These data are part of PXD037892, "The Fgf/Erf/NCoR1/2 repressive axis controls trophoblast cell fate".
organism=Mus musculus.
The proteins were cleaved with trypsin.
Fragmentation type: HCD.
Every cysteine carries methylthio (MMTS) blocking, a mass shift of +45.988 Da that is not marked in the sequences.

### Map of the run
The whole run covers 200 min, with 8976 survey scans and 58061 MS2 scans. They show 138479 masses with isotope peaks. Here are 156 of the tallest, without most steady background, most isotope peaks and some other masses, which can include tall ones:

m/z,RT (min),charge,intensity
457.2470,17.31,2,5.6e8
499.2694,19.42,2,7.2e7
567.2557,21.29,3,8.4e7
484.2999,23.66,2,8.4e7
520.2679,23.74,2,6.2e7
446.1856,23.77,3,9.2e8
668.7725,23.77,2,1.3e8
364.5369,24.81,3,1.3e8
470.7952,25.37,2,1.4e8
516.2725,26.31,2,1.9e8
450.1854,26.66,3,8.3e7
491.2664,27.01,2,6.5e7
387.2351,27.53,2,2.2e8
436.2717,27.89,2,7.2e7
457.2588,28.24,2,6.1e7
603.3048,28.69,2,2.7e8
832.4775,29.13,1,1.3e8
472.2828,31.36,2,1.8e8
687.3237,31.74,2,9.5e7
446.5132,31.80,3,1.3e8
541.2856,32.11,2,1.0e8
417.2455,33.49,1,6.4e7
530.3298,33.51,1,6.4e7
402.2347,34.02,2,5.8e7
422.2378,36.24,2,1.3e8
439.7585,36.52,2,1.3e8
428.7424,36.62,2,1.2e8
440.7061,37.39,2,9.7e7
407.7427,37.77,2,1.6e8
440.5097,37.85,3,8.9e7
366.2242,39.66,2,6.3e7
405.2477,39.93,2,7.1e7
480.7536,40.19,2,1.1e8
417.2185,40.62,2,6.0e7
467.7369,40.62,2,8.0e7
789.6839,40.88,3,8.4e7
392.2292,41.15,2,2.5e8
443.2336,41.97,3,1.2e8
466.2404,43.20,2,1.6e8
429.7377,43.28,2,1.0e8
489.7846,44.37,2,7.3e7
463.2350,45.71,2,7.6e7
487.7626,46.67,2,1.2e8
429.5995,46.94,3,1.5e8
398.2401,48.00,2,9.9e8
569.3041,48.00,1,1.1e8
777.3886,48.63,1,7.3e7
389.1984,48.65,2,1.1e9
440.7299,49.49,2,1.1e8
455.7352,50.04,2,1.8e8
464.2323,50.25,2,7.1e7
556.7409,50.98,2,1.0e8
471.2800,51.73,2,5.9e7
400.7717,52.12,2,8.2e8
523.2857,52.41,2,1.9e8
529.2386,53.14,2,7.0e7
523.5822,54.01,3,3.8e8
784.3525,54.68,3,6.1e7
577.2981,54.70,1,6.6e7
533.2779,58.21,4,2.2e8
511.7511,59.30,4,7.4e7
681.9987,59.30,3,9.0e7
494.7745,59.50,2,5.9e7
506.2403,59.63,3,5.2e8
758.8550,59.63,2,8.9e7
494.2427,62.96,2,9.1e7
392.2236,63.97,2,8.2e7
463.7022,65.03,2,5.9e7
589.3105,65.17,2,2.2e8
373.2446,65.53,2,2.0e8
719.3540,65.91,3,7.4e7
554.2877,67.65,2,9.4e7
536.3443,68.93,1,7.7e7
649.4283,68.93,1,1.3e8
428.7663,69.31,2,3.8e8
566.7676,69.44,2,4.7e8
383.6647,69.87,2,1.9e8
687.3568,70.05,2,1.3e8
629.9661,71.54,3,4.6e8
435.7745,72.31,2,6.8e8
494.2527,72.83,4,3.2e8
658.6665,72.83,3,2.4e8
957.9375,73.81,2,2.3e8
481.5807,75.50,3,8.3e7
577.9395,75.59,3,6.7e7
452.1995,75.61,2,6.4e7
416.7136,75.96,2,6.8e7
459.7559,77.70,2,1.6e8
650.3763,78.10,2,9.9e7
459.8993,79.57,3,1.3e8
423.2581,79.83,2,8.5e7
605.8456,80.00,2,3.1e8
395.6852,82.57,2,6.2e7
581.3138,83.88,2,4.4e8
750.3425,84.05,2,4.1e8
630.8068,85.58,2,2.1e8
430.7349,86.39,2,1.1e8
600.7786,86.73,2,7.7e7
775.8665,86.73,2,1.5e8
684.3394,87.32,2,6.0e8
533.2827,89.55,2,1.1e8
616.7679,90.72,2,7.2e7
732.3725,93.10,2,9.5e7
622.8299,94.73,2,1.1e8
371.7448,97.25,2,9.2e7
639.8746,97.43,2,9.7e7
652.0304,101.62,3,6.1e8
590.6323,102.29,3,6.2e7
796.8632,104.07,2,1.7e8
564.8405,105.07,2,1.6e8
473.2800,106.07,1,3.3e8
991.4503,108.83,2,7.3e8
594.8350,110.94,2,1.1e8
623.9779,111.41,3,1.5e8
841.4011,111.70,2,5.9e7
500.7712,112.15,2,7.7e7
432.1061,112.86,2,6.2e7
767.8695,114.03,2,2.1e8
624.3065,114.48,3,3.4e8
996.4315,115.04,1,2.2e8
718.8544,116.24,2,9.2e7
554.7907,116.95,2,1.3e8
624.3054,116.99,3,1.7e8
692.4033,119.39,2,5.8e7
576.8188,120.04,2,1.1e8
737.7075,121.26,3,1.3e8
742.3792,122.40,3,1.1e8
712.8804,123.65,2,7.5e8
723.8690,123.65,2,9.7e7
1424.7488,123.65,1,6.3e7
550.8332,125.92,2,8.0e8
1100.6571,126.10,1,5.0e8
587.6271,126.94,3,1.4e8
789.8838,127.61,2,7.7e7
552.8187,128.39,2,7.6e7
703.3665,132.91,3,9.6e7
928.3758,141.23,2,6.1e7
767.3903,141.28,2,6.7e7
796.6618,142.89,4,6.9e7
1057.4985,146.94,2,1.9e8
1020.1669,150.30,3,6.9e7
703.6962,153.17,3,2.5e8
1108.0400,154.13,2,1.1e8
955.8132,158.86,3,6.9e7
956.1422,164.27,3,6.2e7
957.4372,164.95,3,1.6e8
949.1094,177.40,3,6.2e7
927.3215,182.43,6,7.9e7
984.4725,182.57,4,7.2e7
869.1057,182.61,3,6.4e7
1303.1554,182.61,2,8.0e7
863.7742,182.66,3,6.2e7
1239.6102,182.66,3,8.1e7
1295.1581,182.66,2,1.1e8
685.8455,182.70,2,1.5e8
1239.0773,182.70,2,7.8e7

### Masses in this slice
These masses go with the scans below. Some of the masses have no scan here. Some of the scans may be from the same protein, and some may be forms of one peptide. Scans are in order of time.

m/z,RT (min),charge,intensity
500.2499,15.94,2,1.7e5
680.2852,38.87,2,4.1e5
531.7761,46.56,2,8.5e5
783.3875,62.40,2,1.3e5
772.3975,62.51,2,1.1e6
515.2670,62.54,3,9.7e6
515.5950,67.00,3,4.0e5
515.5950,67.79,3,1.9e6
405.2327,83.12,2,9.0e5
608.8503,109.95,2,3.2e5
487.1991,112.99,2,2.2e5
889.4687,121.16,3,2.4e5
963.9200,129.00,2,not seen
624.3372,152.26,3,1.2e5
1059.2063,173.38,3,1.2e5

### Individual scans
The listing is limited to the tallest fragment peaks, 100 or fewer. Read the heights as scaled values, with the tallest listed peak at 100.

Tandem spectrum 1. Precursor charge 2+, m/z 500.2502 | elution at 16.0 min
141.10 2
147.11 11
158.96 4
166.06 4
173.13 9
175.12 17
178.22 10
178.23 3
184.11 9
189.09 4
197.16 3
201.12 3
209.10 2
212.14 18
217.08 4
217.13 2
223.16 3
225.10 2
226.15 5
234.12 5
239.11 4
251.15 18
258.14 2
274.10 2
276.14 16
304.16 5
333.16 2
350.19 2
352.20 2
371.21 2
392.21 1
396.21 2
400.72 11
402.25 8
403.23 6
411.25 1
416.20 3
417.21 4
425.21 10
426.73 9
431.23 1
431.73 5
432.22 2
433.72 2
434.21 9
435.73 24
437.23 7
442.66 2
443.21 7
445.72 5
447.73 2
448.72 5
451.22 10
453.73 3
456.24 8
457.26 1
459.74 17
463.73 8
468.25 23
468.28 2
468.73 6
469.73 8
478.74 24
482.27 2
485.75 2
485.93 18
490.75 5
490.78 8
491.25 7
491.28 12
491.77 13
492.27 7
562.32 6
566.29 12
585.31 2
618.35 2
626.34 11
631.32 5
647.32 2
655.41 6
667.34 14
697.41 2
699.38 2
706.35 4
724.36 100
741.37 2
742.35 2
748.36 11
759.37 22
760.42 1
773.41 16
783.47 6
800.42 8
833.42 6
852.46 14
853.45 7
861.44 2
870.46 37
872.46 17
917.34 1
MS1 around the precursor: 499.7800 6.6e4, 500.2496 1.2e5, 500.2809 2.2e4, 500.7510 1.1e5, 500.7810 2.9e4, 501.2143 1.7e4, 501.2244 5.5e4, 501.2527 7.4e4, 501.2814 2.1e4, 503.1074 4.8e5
Possible peptides:
#1 M[Oxidation]KGTYVER [0.99]
Explained peaks: 175.12 is y1, 212.14 is b2-64, 276.14 is b2, 304.16 is y2, 333.16 is b3, 403.23 is y3, 416.20 is b4-18, 426.73 is y7^2, 434.21 is b4, 468.25 is p-64^2, 491.25 is p-18^2, 566.29 is y4, 667.34 is y5, 706.35 is y6-18, 724.36 is y6, 852.46 is y7
Further peaks fit a co-eluting peptide: SEGAPSPVKK (2+, m/z 500.28): 147.11 is y1, 217.08 is b2, 274.10 is b3, 655.41 is y6, 783.47 is y8, 853.45 is b9

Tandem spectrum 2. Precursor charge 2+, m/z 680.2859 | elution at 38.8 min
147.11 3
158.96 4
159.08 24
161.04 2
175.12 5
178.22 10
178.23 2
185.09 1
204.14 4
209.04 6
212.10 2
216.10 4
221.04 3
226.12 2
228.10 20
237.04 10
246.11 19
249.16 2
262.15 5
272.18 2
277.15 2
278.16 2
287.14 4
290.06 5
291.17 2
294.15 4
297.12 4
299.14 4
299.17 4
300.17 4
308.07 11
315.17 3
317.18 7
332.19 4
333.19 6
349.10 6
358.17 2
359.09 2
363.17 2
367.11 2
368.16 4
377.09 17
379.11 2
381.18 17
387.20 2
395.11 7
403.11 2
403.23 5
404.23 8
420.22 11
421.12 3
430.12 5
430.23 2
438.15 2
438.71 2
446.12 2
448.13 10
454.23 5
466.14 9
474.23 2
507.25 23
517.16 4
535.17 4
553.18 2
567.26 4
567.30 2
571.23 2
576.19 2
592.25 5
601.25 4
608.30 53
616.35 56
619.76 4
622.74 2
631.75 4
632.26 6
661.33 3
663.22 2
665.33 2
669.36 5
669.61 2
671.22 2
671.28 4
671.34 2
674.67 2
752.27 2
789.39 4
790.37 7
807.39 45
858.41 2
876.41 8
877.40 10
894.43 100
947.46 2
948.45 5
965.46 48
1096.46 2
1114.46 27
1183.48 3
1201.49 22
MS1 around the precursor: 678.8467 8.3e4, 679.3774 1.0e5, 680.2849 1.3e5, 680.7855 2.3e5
Possible peptides:
#1 SASCASQATSSASR [0.99]
Explained peaks: 159.08 is b2, 175.12 is y1, 209.04 is internal-SC-28, 216.10 is internal-SQ, 221.04 is internal-CA, 228.10 is b3-18, 237.04 is internal-SC, 246.11 is b3, 262.15 is y2, 287.14 is internal-ASQ, 290.06 is internal-ASC-18, 308.07 is internal-ASC, 333.19 is y3, 358.17 is internal-ASQA, 367.11 is a4, 377.09 is b4-18, 379.11 is internal-ASCA, 395.11 is b4, 420.22 is y4, 438.15 is a5, 438.71 is y9-18^2, 448.13 is b5-18, 466.14 is b5, 474.23 is y10-18^2, 507.25 is y5, 535.17 is b6-18, 553.18 is b6, 592.25 is y12-18^2, 601.25 is y12^2, 608.30 is y6, 661.33 is y7-18, 663.22 is b7-18, 671.28 is p-18^2, 752.27 is b8, 789.39 is y8-18, 790.37 is y8-17, 807.39 is y8, 876.41 is y9-18, 877.40 is y9-17, 894.43 is y9, 947.46 is y10-18, 965.46 is y10, 1096.46 is y11-18, 1114.46 is y11, 1183.48 is y12-18, 1201.49 is y12

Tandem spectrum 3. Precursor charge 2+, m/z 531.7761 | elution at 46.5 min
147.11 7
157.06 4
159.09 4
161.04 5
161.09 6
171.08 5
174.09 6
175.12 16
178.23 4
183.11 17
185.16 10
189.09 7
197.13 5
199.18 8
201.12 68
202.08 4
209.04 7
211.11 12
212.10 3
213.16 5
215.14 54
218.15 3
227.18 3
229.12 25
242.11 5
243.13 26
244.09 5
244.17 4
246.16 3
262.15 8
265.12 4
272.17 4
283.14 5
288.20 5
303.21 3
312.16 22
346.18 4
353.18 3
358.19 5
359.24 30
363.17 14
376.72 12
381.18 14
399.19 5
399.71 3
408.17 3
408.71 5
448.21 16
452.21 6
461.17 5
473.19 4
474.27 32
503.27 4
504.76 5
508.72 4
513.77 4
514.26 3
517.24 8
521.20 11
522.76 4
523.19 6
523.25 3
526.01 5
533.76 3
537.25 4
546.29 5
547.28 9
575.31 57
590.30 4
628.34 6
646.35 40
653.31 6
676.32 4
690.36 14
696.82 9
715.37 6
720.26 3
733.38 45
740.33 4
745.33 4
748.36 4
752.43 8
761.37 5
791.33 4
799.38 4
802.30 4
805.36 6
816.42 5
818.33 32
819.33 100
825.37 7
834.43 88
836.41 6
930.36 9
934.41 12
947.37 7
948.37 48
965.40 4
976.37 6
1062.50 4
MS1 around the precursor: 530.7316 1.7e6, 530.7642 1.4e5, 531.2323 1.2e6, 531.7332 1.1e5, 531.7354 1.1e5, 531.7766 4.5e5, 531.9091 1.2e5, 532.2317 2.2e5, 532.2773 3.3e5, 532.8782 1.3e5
Possible peptides:
#1 EVTSATN[Deamidated]ALR [0.99]
Explained peaks: 175.12 is y1, 201.12 is a2, 211.11 is b2-18, 229.12 is b2, 288.20 is y2, 312.16 is b3-18, 358.19 is y7-18^2, 359.24 is y3, 399.19 is b4-18, 408.71 is y8-18^2, 474.27 is y4, 575.31 is y5, 628.34 is y6-18, 646.35 is y6, 715.37 is y7-18, 733.38 is y7, 816.42 is y8-18, 834.43 is y8

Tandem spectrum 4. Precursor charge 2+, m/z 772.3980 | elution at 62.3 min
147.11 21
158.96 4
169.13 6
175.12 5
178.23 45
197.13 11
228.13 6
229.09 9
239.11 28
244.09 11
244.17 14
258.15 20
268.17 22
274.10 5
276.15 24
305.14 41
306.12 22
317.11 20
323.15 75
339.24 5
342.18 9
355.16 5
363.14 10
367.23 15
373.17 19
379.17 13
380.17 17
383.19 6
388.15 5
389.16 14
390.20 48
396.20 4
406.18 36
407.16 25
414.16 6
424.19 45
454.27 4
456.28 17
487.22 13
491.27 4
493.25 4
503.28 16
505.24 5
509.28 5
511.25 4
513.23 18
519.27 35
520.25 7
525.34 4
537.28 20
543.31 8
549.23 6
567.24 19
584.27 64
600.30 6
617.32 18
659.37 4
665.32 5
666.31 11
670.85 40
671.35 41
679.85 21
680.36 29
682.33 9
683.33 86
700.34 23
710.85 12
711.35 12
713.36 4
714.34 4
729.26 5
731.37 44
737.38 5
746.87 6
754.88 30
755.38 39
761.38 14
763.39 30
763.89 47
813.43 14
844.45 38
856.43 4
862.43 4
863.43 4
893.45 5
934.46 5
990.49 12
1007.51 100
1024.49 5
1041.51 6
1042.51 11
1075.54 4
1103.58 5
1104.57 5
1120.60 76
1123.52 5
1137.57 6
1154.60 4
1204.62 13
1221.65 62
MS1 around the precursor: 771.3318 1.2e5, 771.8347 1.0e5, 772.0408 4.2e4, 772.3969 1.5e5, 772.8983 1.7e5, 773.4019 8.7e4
Possible peptides:
#1 ANHTIYINNLNEK [0.99]
Explained peaks: 147.11 is y1, 228.13 is internal-IN, 229.09 is internal-NN, 239.11 is internal-HT, 244.09 is internal-NE, 258.15 is y2-18, 276.15 is y2, 305.14 is b3-18, 306.12 is b3-17, 323.15 is b3, 342.18 is internal-INN, 373.17 is y3-17, 390.20 is y3, 396.20 is a4, 406.18 is b4-18, 407.16 is b4-17, 424.19 is b4, 503.28 is y4, 505.24 is internal-YINN, 509.28 is a5, 519.27 is b5-18, 520.25 is b5-17, 537.28 is b5, 600.30 is y5-17, 617.32 is y5, 670.85 is y11-18^2, 671.35 is y11-18^2+i, 679.85 is y11^2, 680.36 is y11^2+i, 682.33 is b6-18, 700.34 is b6, 713.36 is y6-18, 714.34 is y6-17, 731.37 is y6, 763.39 is p-18^2, 763.89 is p-18^2+i, 813.43 is b7, 844.45 is y7, 990.49 is y8-17, 1007.51 is y8, 1024.49 is b9-17, 1041.51 is b9, 1120.60 is y9, 1137.57 is b10-17, 1154.60 is b10, 1204.62 is y10-17, 1221.65 is y10

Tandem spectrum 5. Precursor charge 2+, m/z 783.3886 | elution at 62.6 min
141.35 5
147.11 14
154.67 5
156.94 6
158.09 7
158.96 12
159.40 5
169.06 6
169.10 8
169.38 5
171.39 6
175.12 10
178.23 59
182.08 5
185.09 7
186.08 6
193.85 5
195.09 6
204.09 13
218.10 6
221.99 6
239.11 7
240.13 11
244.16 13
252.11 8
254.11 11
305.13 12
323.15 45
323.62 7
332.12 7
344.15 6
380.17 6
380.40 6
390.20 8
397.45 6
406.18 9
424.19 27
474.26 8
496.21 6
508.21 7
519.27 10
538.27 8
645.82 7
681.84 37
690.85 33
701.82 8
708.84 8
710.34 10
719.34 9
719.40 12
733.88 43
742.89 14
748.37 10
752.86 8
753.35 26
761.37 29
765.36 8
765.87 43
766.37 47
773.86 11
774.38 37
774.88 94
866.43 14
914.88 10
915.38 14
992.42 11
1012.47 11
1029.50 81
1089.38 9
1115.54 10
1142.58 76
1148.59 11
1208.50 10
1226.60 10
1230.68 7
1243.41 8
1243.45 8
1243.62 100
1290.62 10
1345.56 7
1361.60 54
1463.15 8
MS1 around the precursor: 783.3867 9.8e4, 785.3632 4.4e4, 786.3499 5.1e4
Possible peptides: unidentified

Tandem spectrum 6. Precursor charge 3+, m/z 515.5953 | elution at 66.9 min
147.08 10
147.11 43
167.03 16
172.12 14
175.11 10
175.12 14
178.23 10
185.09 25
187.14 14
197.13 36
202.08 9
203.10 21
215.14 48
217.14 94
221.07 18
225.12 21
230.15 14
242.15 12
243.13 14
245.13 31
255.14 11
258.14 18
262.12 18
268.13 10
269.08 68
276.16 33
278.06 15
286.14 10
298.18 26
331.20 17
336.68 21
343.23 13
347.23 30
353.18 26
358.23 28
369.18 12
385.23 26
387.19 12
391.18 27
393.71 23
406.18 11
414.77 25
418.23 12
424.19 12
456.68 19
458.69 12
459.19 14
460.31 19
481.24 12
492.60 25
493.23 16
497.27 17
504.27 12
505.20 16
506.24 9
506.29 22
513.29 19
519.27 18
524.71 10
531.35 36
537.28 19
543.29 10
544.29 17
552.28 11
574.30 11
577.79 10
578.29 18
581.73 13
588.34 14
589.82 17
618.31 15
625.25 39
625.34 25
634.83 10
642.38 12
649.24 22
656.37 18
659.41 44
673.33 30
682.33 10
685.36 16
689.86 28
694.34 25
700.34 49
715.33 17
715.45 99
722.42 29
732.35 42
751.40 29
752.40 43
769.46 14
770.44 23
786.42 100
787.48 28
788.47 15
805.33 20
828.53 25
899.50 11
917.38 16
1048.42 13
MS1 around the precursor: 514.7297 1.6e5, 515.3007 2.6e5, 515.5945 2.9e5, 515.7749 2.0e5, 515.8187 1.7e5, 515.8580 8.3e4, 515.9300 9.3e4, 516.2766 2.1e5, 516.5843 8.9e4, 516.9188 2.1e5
Against scan 4, the neutral mass is about 0.98 Da heavier. Recurring here: scan 4's b4, b5, b6, y1 and y2. Shifted by that mass: that scan's y3 to 391.18, y4 to 504.27, y5 to 618.31, y6 to 732.35.
Possible peptides:
#1 ANHTIYINNLN[Deamidated]EK [0.90]
Explained peaks: 147.11 is y1, 258.14 is y2-18, 276.16 is y2, 391.18 is y3, 406.18 is b4-18, 424.19 is b4, 504.27 is y4, 519.27 is b5-18, 537.28 is b5, 618.31 is y5, 682.33 is b6-18, 700.34 is b6, 715.33 is y6-17, 732.35 is y6

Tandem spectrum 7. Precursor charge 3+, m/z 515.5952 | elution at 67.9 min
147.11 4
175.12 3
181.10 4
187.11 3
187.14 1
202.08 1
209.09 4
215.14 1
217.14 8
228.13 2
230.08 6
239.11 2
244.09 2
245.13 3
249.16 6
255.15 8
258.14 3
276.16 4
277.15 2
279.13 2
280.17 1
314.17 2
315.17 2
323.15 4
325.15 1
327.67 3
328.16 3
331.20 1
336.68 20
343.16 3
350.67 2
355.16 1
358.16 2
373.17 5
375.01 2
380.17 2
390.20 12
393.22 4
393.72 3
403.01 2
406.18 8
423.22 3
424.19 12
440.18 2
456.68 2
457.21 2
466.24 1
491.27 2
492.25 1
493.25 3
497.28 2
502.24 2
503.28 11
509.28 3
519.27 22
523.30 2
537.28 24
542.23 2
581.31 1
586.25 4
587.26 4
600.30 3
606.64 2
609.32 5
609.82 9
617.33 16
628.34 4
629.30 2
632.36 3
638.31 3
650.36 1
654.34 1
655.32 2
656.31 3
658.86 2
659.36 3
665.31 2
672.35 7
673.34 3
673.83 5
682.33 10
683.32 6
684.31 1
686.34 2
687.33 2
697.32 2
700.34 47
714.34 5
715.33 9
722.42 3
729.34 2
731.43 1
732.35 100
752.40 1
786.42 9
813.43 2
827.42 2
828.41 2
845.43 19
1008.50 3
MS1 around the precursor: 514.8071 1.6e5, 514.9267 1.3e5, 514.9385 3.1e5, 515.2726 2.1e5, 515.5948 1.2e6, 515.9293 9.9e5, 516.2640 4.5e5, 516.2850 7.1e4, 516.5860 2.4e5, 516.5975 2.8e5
The same precursor as scan 6. A modification may sit on another residue here, which would move the fragments between the two sites. The peaks in common include scan 6's b4, b5, b6, y1, y2 and y6.
Possible peptides:
#1 ANHTIYIN[Deamidated]NLNEK [0.98]
Explained peaks: 147.11 is y1, 187.14 is internal-TI-28, 202.08 is internal-N[Deamidated]N-28, 215.14 is internal-TI, 228.13 is internal-NL, 230.08 is internal-N[Deamidated]N, 239.11 is internal-HT, 244.09 is internal-NE, 249.16 is internal-IY-28, 258.14 is y2-18, 276.16 is y2, 277.15 is internal-IY, 323.15 is b3, 343.16 is internal-IN[Deamidated]N, 350.67 is b6^2, 358.16 is y6-17^2, 373.17 is y3-17, 390.20 is y3, 406.18 is b4-18, 423.22 is y7^2, 424.19 is b4, 457.21 is internal-N[Deamidated]NLN, 466.24 is internal-NHTI, 503.28 is y4, 509.28 is a5, 519.27 is b5-18, 537.28 is b5, 600.30 is y5-17, 617.33 is y5, 672.35 is a6, 682.33 is b6-18, 683.32 is b6-17, 700.34 is b6, 714.34 is y6-18, 715.33 is y6-17, 732.35 is y6, 813.43 is b7, 827.42 is y7-18, 828.41 is y7-17, 845.43 is y7, 1008.50 is y8

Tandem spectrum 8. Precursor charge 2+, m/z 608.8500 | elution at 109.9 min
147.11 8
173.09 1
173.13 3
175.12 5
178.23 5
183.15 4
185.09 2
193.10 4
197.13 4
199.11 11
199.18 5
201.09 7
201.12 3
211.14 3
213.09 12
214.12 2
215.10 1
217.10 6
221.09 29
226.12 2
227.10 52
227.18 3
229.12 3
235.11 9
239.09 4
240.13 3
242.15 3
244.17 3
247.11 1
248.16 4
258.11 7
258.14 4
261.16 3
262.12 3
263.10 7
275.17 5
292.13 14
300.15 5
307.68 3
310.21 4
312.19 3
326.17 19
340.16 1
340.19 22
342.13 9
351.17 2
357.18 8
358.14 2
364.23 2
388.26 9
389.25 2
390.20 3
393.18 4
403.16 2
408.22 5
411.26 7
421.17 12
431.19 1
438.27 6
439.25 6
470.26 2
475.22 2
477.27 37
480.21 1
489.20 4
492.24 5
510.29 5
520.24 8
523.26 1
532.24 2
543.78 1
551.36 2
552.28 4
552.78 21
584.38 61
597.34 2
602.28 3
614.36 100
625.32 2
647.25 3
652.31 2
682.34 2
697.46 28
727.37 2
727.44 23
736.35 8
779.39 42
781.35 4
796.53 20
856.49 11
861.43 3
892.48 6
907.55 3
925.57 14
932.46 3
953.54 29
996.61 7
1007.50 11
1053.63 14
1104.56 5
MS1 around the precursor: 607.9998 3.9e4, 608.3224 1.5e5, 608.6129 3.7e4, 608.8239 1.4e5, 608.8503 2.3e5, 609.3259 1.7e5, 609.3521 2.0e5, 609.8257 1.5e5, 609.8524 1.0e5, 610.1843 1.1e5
Possible peptides:
#1 YGAEVIPVLQK [0.99]
Explained peaks: 147.11 is y1, 193.10 is a2, 221.09 is b2, 258.11 is internal-GAE, 258.14 is y2-17, 275.17 is y2, 292.13 is b3, 300.15 is internal-AEV, 310.21 is internal-VIP, 357.18 is internal-GAEV, 388.26 is y3, 393.18 is a4, 403.16 is b4-18, 421.17 is b4, 438.27 is internal-PVLQ, 439.25 is internal-EVIP, 492.24 is a5, 520.24 is b5, 584.38 is y5, 697.46 is y6, 796.53 is y7, 907.55 is y8-18, 925.57 is y8, 996.61 is y9, 1053.63 is y10

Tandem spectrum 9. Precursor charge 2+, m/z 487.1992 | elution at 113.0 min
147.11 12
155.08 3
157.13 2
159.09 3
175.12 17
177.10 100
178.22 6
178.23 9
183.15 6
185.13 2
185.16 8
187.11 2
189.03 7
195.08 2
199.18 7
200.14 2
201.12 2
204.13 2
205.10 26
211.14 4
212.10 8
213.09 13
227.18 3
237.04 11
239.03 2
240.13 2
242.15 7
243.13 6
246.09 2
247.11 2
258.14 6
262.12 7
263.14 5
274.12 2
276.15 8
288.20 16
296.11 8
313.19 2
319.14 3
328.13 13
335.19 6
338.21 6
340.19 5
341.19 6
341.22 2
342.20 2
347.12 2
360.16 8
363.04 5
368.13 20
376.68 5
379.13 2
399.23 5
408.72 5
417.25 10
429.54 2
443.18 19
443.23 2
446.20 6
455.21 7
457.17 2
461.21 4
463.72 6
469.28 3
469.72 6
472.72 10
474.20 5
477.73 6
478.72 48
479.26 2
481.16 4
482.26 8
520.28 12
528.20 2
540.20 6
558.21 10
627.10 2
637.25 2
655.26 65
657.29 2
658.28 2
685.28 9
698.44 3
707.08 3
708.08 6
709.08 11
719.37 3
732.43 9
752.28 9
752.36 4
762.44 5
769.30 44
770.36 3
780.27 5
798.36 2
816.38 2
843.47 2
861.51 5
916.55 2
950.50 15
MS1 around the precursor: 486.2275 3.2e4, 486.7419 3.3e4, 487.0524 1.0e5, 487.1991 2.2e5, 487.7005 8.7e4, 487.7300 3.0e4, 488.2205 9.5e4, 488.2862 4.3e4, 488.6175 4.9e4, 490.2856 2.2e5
Possible peptides:
#1 GFNPDFCK [0.99]
Explained peaks: 147.11 is y1, 177.10 is a2, 205.10 is b2, 296.11 is y2, 319.14 is b3, 328.13 is y5^2, 360.16 is internal-PDF, 443.18 is y3, 474.20 is internal-FNPD, 558.21 is y4, 637.25 is y5-18, 655.26 is y5, 752.28 is y6-17, 769.30 is y6

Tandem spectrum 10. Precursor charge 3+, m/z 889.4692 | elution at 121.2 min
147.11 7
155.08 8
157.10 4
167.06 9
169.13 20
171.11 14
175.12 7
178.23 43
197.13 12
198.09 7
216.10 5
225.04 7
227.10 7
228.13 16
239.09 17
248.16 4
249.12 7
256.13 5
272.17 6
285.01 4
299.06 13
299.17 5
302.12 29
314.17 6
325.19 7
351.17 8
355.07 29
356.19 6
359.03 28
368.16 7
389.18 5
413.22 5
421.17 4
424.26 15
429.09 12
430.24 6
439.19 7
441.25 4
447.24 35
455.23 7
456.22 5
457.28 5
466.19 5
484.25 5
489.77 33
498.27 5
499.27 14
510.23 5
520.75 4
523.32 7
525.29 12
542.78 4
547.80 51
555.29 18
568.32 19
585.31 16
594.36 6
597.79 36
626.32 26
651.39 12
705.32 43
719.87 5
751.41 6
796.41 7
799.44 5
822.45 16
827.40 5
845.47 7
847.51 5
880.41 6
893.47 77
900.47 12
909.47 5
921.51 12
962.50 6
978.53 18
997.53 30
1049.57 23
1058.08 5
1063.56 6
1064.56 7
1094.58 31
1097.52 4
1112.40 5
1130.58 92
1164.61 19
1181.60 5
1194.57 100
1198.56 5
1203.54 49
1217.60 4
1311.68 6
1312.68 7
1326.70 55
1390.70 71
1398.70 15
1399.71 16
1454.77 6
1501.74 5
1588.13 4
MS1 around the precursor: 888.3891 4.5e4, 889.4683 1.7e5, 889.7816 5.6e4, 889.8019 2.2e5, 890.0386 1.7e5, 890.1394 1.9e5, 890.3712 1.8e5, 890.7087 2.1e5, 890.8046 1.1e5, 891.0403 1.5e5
Possible peptides:
#1 AVQGGAAAPVVGAVQPVPGM[Oxidation]PPMPQAPR [0.99]
Explained peaks: 171.11 is b2, 175.12 is y1, 228.13 is internal-VGA, 272.17 is y2, 299.17 is b3, 302.12 is internal-PGM[Oxidation], 325.19 is internal-VQP, 356.19 is b4, 424.26 is internal-VQPV, 447.24 is y8^2, 484.25 is b6, 520.75 is y9^2, 523.32 is internal-PVVGAV, 555.29 is b7, 568.32 is y5, 597.79 is y11^2, 626.32 is b8, 796.41 is y7, 822.45 is b10, 893.47 is y8, 921.51 is b11, 978.53 is b12, 1049.57 is b13, 1097.52 is y10, 1130.58 is y11-64, 1194.57 is y11, 1326.70 is y13-64, 1390.70 is y13, 1454.77 is y14-64

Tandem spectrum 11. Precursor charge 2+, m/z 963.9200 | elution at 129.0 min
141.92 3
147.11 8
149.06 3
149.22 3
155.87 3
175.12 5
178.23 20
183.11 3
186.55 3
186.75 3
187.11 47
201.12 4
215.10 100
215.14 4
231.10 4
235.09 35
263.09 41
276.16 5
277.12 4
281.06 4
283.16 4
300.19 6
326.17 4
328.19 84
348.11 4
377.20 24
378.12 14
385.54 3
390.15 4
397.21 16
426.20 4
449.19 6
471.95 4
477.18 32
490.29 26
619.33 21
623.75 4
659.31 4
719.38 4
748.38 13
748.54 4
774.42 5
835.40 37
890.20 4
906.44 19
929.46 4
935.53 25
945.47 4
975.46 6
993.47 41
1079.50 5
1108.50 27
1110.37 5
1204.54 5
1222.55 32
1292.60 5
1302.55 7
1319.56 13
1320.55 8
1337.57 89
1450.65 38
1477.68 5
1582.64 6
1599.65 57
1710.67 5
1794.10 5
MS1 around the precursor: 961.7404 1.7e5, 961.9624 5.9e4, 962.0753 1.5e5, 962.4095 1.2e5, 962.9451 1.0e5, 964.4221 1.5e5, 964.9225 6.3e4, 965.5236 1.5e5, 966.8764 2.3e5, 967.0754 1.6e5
Possible peptides:
#1 DVICIDNDSASEELTEK [0.99]
Explained peaks: 147.11 is y1, 187.11 is a2, 215.10 is b2, 215.14 is internal-LT, 231.10 is internal-TE, 235.09 is internal-IC-28, 263.09 is internal-IC, 276.16 is y2, 300.19 is a3, 328.19 is b3, 377.20 is y3, 378.12 is internal-CID, 449.19 is a4, 477.18 is b4, 490.29 is y4, 619.33 is y5, 748.38 is y6, 835.40 is y7, 906.44 is y8, 975.46 is y9-18, 993.47 is y9, 1108.50 is y10, 1204.54 is y11-18, 1222.55 is y11, 1319.56 is y12-18, 1320.55 is y12-17, 1337.57 is y12, 1450.65 is y13, 1582.64 is y14-17, 1599.65 is y14

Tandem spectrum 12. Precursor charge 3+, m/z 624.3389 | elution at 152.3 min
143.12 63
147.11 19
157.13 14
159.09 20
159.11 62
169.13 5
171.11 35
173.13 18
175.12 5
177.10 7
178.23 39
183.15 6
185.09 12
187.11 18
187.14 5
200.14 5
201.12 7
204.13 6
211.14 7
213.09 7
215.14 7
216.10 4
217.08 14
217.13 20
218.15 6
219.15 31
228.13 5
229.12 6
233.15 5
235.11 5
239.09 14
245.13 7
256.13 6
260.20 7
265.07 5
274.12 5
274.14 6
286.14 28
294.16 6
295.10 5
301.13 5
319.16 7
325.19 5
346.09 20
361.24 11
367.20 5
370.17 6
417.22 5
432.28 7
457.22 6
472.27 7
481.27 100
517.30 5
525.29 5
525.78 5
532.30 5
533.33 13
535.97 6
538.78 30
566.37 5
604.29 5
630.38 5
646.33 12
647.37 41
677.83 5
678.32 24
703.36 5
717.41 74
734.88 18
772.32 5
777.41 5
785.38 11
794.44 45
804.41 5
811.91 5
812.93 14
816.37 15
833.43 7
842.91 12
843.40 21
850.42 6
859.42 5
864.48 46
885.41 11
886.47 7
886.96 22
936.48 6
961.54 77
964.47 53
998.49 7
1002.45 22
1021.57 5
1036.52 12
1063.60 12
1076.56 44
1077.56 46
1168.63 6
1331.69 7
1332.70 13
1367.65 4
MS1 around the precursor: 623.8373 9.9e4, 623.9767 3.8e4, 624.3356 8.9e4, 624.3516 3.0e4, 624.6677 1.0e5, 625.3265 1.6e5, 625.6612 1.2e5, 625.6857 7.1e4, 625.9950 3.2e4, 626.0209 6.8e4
Possible peptides:
#1 VFGVHYFNIFNTATLK [0.90]
Explained peaks: 147.11 is y1, 219.15 is a2, 256.13 is internal-TAT-18, 260.20 is y2, 274.14 is internal-TAT, 294.16 is internal-GVH, 361.24 is y3, 432.28 is y4, 457.22 is internal-GVHY, 533.33 is y5, 604.29 is b10-17^2, 647.37 is y6, 703.36 is b6, 734.88 is y12^2, 777.41 is y7-17, 794.44 is y7, 804.41 is y14-17^2, 812.93 is y14^2, 850.42 is b7, 886.47 is y15^2, 936.48 is a8, 964.47 is b8, 1021.57 is y9, 1077.56 is b9, 1168.63 is y10, 1331.69 is y11

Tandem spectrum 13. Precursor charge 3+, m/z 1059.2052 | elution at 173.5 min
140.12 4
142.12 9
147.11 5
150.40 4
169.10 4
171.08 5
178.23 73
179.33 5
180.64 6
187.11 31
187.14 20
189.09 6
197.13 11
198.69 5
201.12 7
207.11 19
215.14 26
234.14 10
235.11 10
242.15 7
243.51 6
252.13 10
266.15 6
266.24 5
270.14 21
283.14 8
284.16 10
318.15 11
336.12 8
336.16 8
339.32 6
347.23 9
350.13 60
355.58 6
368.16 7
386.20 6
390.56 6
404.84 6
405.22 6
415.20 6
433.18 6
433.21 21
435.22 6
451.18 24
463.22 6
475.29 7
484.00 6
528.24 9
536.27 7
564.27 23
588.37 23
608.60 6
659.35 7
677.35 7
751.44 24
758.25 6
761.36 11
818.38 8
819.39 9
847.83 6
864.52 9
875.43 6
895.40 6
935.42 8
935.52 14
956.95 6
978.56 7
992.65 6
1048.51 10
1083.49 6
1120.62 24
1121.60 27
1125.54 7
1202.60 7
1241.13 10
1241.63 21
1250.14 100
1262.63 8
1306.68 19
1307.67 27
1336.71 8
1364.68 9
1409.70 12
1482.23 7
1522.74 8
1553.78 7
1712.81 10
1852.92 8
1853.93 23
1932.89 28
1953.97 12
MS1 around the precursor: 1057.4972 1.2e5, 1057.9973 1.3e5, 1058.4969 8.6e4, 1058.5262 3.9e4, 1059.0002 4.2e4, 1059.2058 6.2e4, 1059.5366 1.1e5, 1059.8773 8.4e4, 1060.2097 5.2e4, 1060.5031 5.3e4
Possible peptides:
#1 LTSFDIPATYLTGDKTDSEAANIYLQLSK [0.99]
Explained peaks: 147.11 is y1, 187.14 is a2, 197.13 is b2-18, 215.14 is b2, 234.14 is y2, 252.13 is internal-PAT-18, 270.14 is internal-PAT, 284.16 is b3-18, 318.15 is internal-TSF-18, 336.16 is internal-TSF, 347.23 is y3, 350.13 is internal-SFD, 405.22 is internal-YLQ, 433.21 is internal-PATY, 435.22 is internal-YLTG, 451.18 is internal-TSFD, 463.22 is internal-SFDI, 475.29 is y4, 536.27 is a5, 564.27 is b5, 588.37 is y5, 659.35 is b6-18, 677.35 is b6, 751.44 is y6, 864.52 is y7, 978.56 is y8, 1241.13 is y23-18^2, 1241.63 is y23-17^2, 1250.14 is y23^2, 1306.68 is y24^2, 1336.71 is y12, 1852.92 is y17, 1953.97 is y18

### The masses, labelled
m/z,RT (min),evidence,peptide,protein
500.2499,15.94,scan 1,M[Oxidation]KGTYVER,Snrpa
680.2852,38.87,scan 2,SASCASQATSSASR,Blm
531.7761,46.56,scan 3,EVTSATN[Deamidated]ALR,Snrpa
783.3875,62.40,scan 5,unlabelled,-
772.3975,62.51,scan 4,ANHTIYINNLNEK,Snrpa
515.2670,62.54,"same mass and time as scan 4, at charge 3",ANHTIYINNLNEK,Snrpa
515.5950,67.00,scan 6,ANHTIYINNLN[Deamidated]EK,Snrpa
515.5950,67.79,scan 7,ANHTIYIN[Deamidated]NLNEK,Snrpa
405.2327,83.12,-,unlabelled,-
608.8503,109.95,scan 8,YGAEVIPVLQK,Blm
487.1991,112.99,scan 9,GFNPDFCK,Blm
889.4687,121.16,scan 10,AVQGGAAAPVVGAVQPVPGM[Oxidation]PPMPQAPR,Snrpa
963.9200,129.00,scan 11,DVICIDNDSASEELTEK,Blm
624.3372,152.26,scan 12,VFGVHYFNIFNTATLK,Blm
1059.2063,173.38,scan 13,LTSFDIPATYLTGDKTDSEAANIYLQLSK,Blm

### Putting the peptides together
- Scans 1, 3, 4, 6, 7 and 10: 4 peptides of U1 small nuclear ribonucleoprotein A (Snrpa, Q62189). These scans cover residues 14-26, 67-76, 103-110 and 130-157 of its 287 residues.
- Scans 2, 8, 9, 11, 12 and 13: 6 peptides of RecQ-like DNA helicase BLM (Blm, O88700). These scans cover residues 239-255, 735-763, 1057-1064, 1237-1252, 1279-1289 and 1380-1393 of its 1416 residues.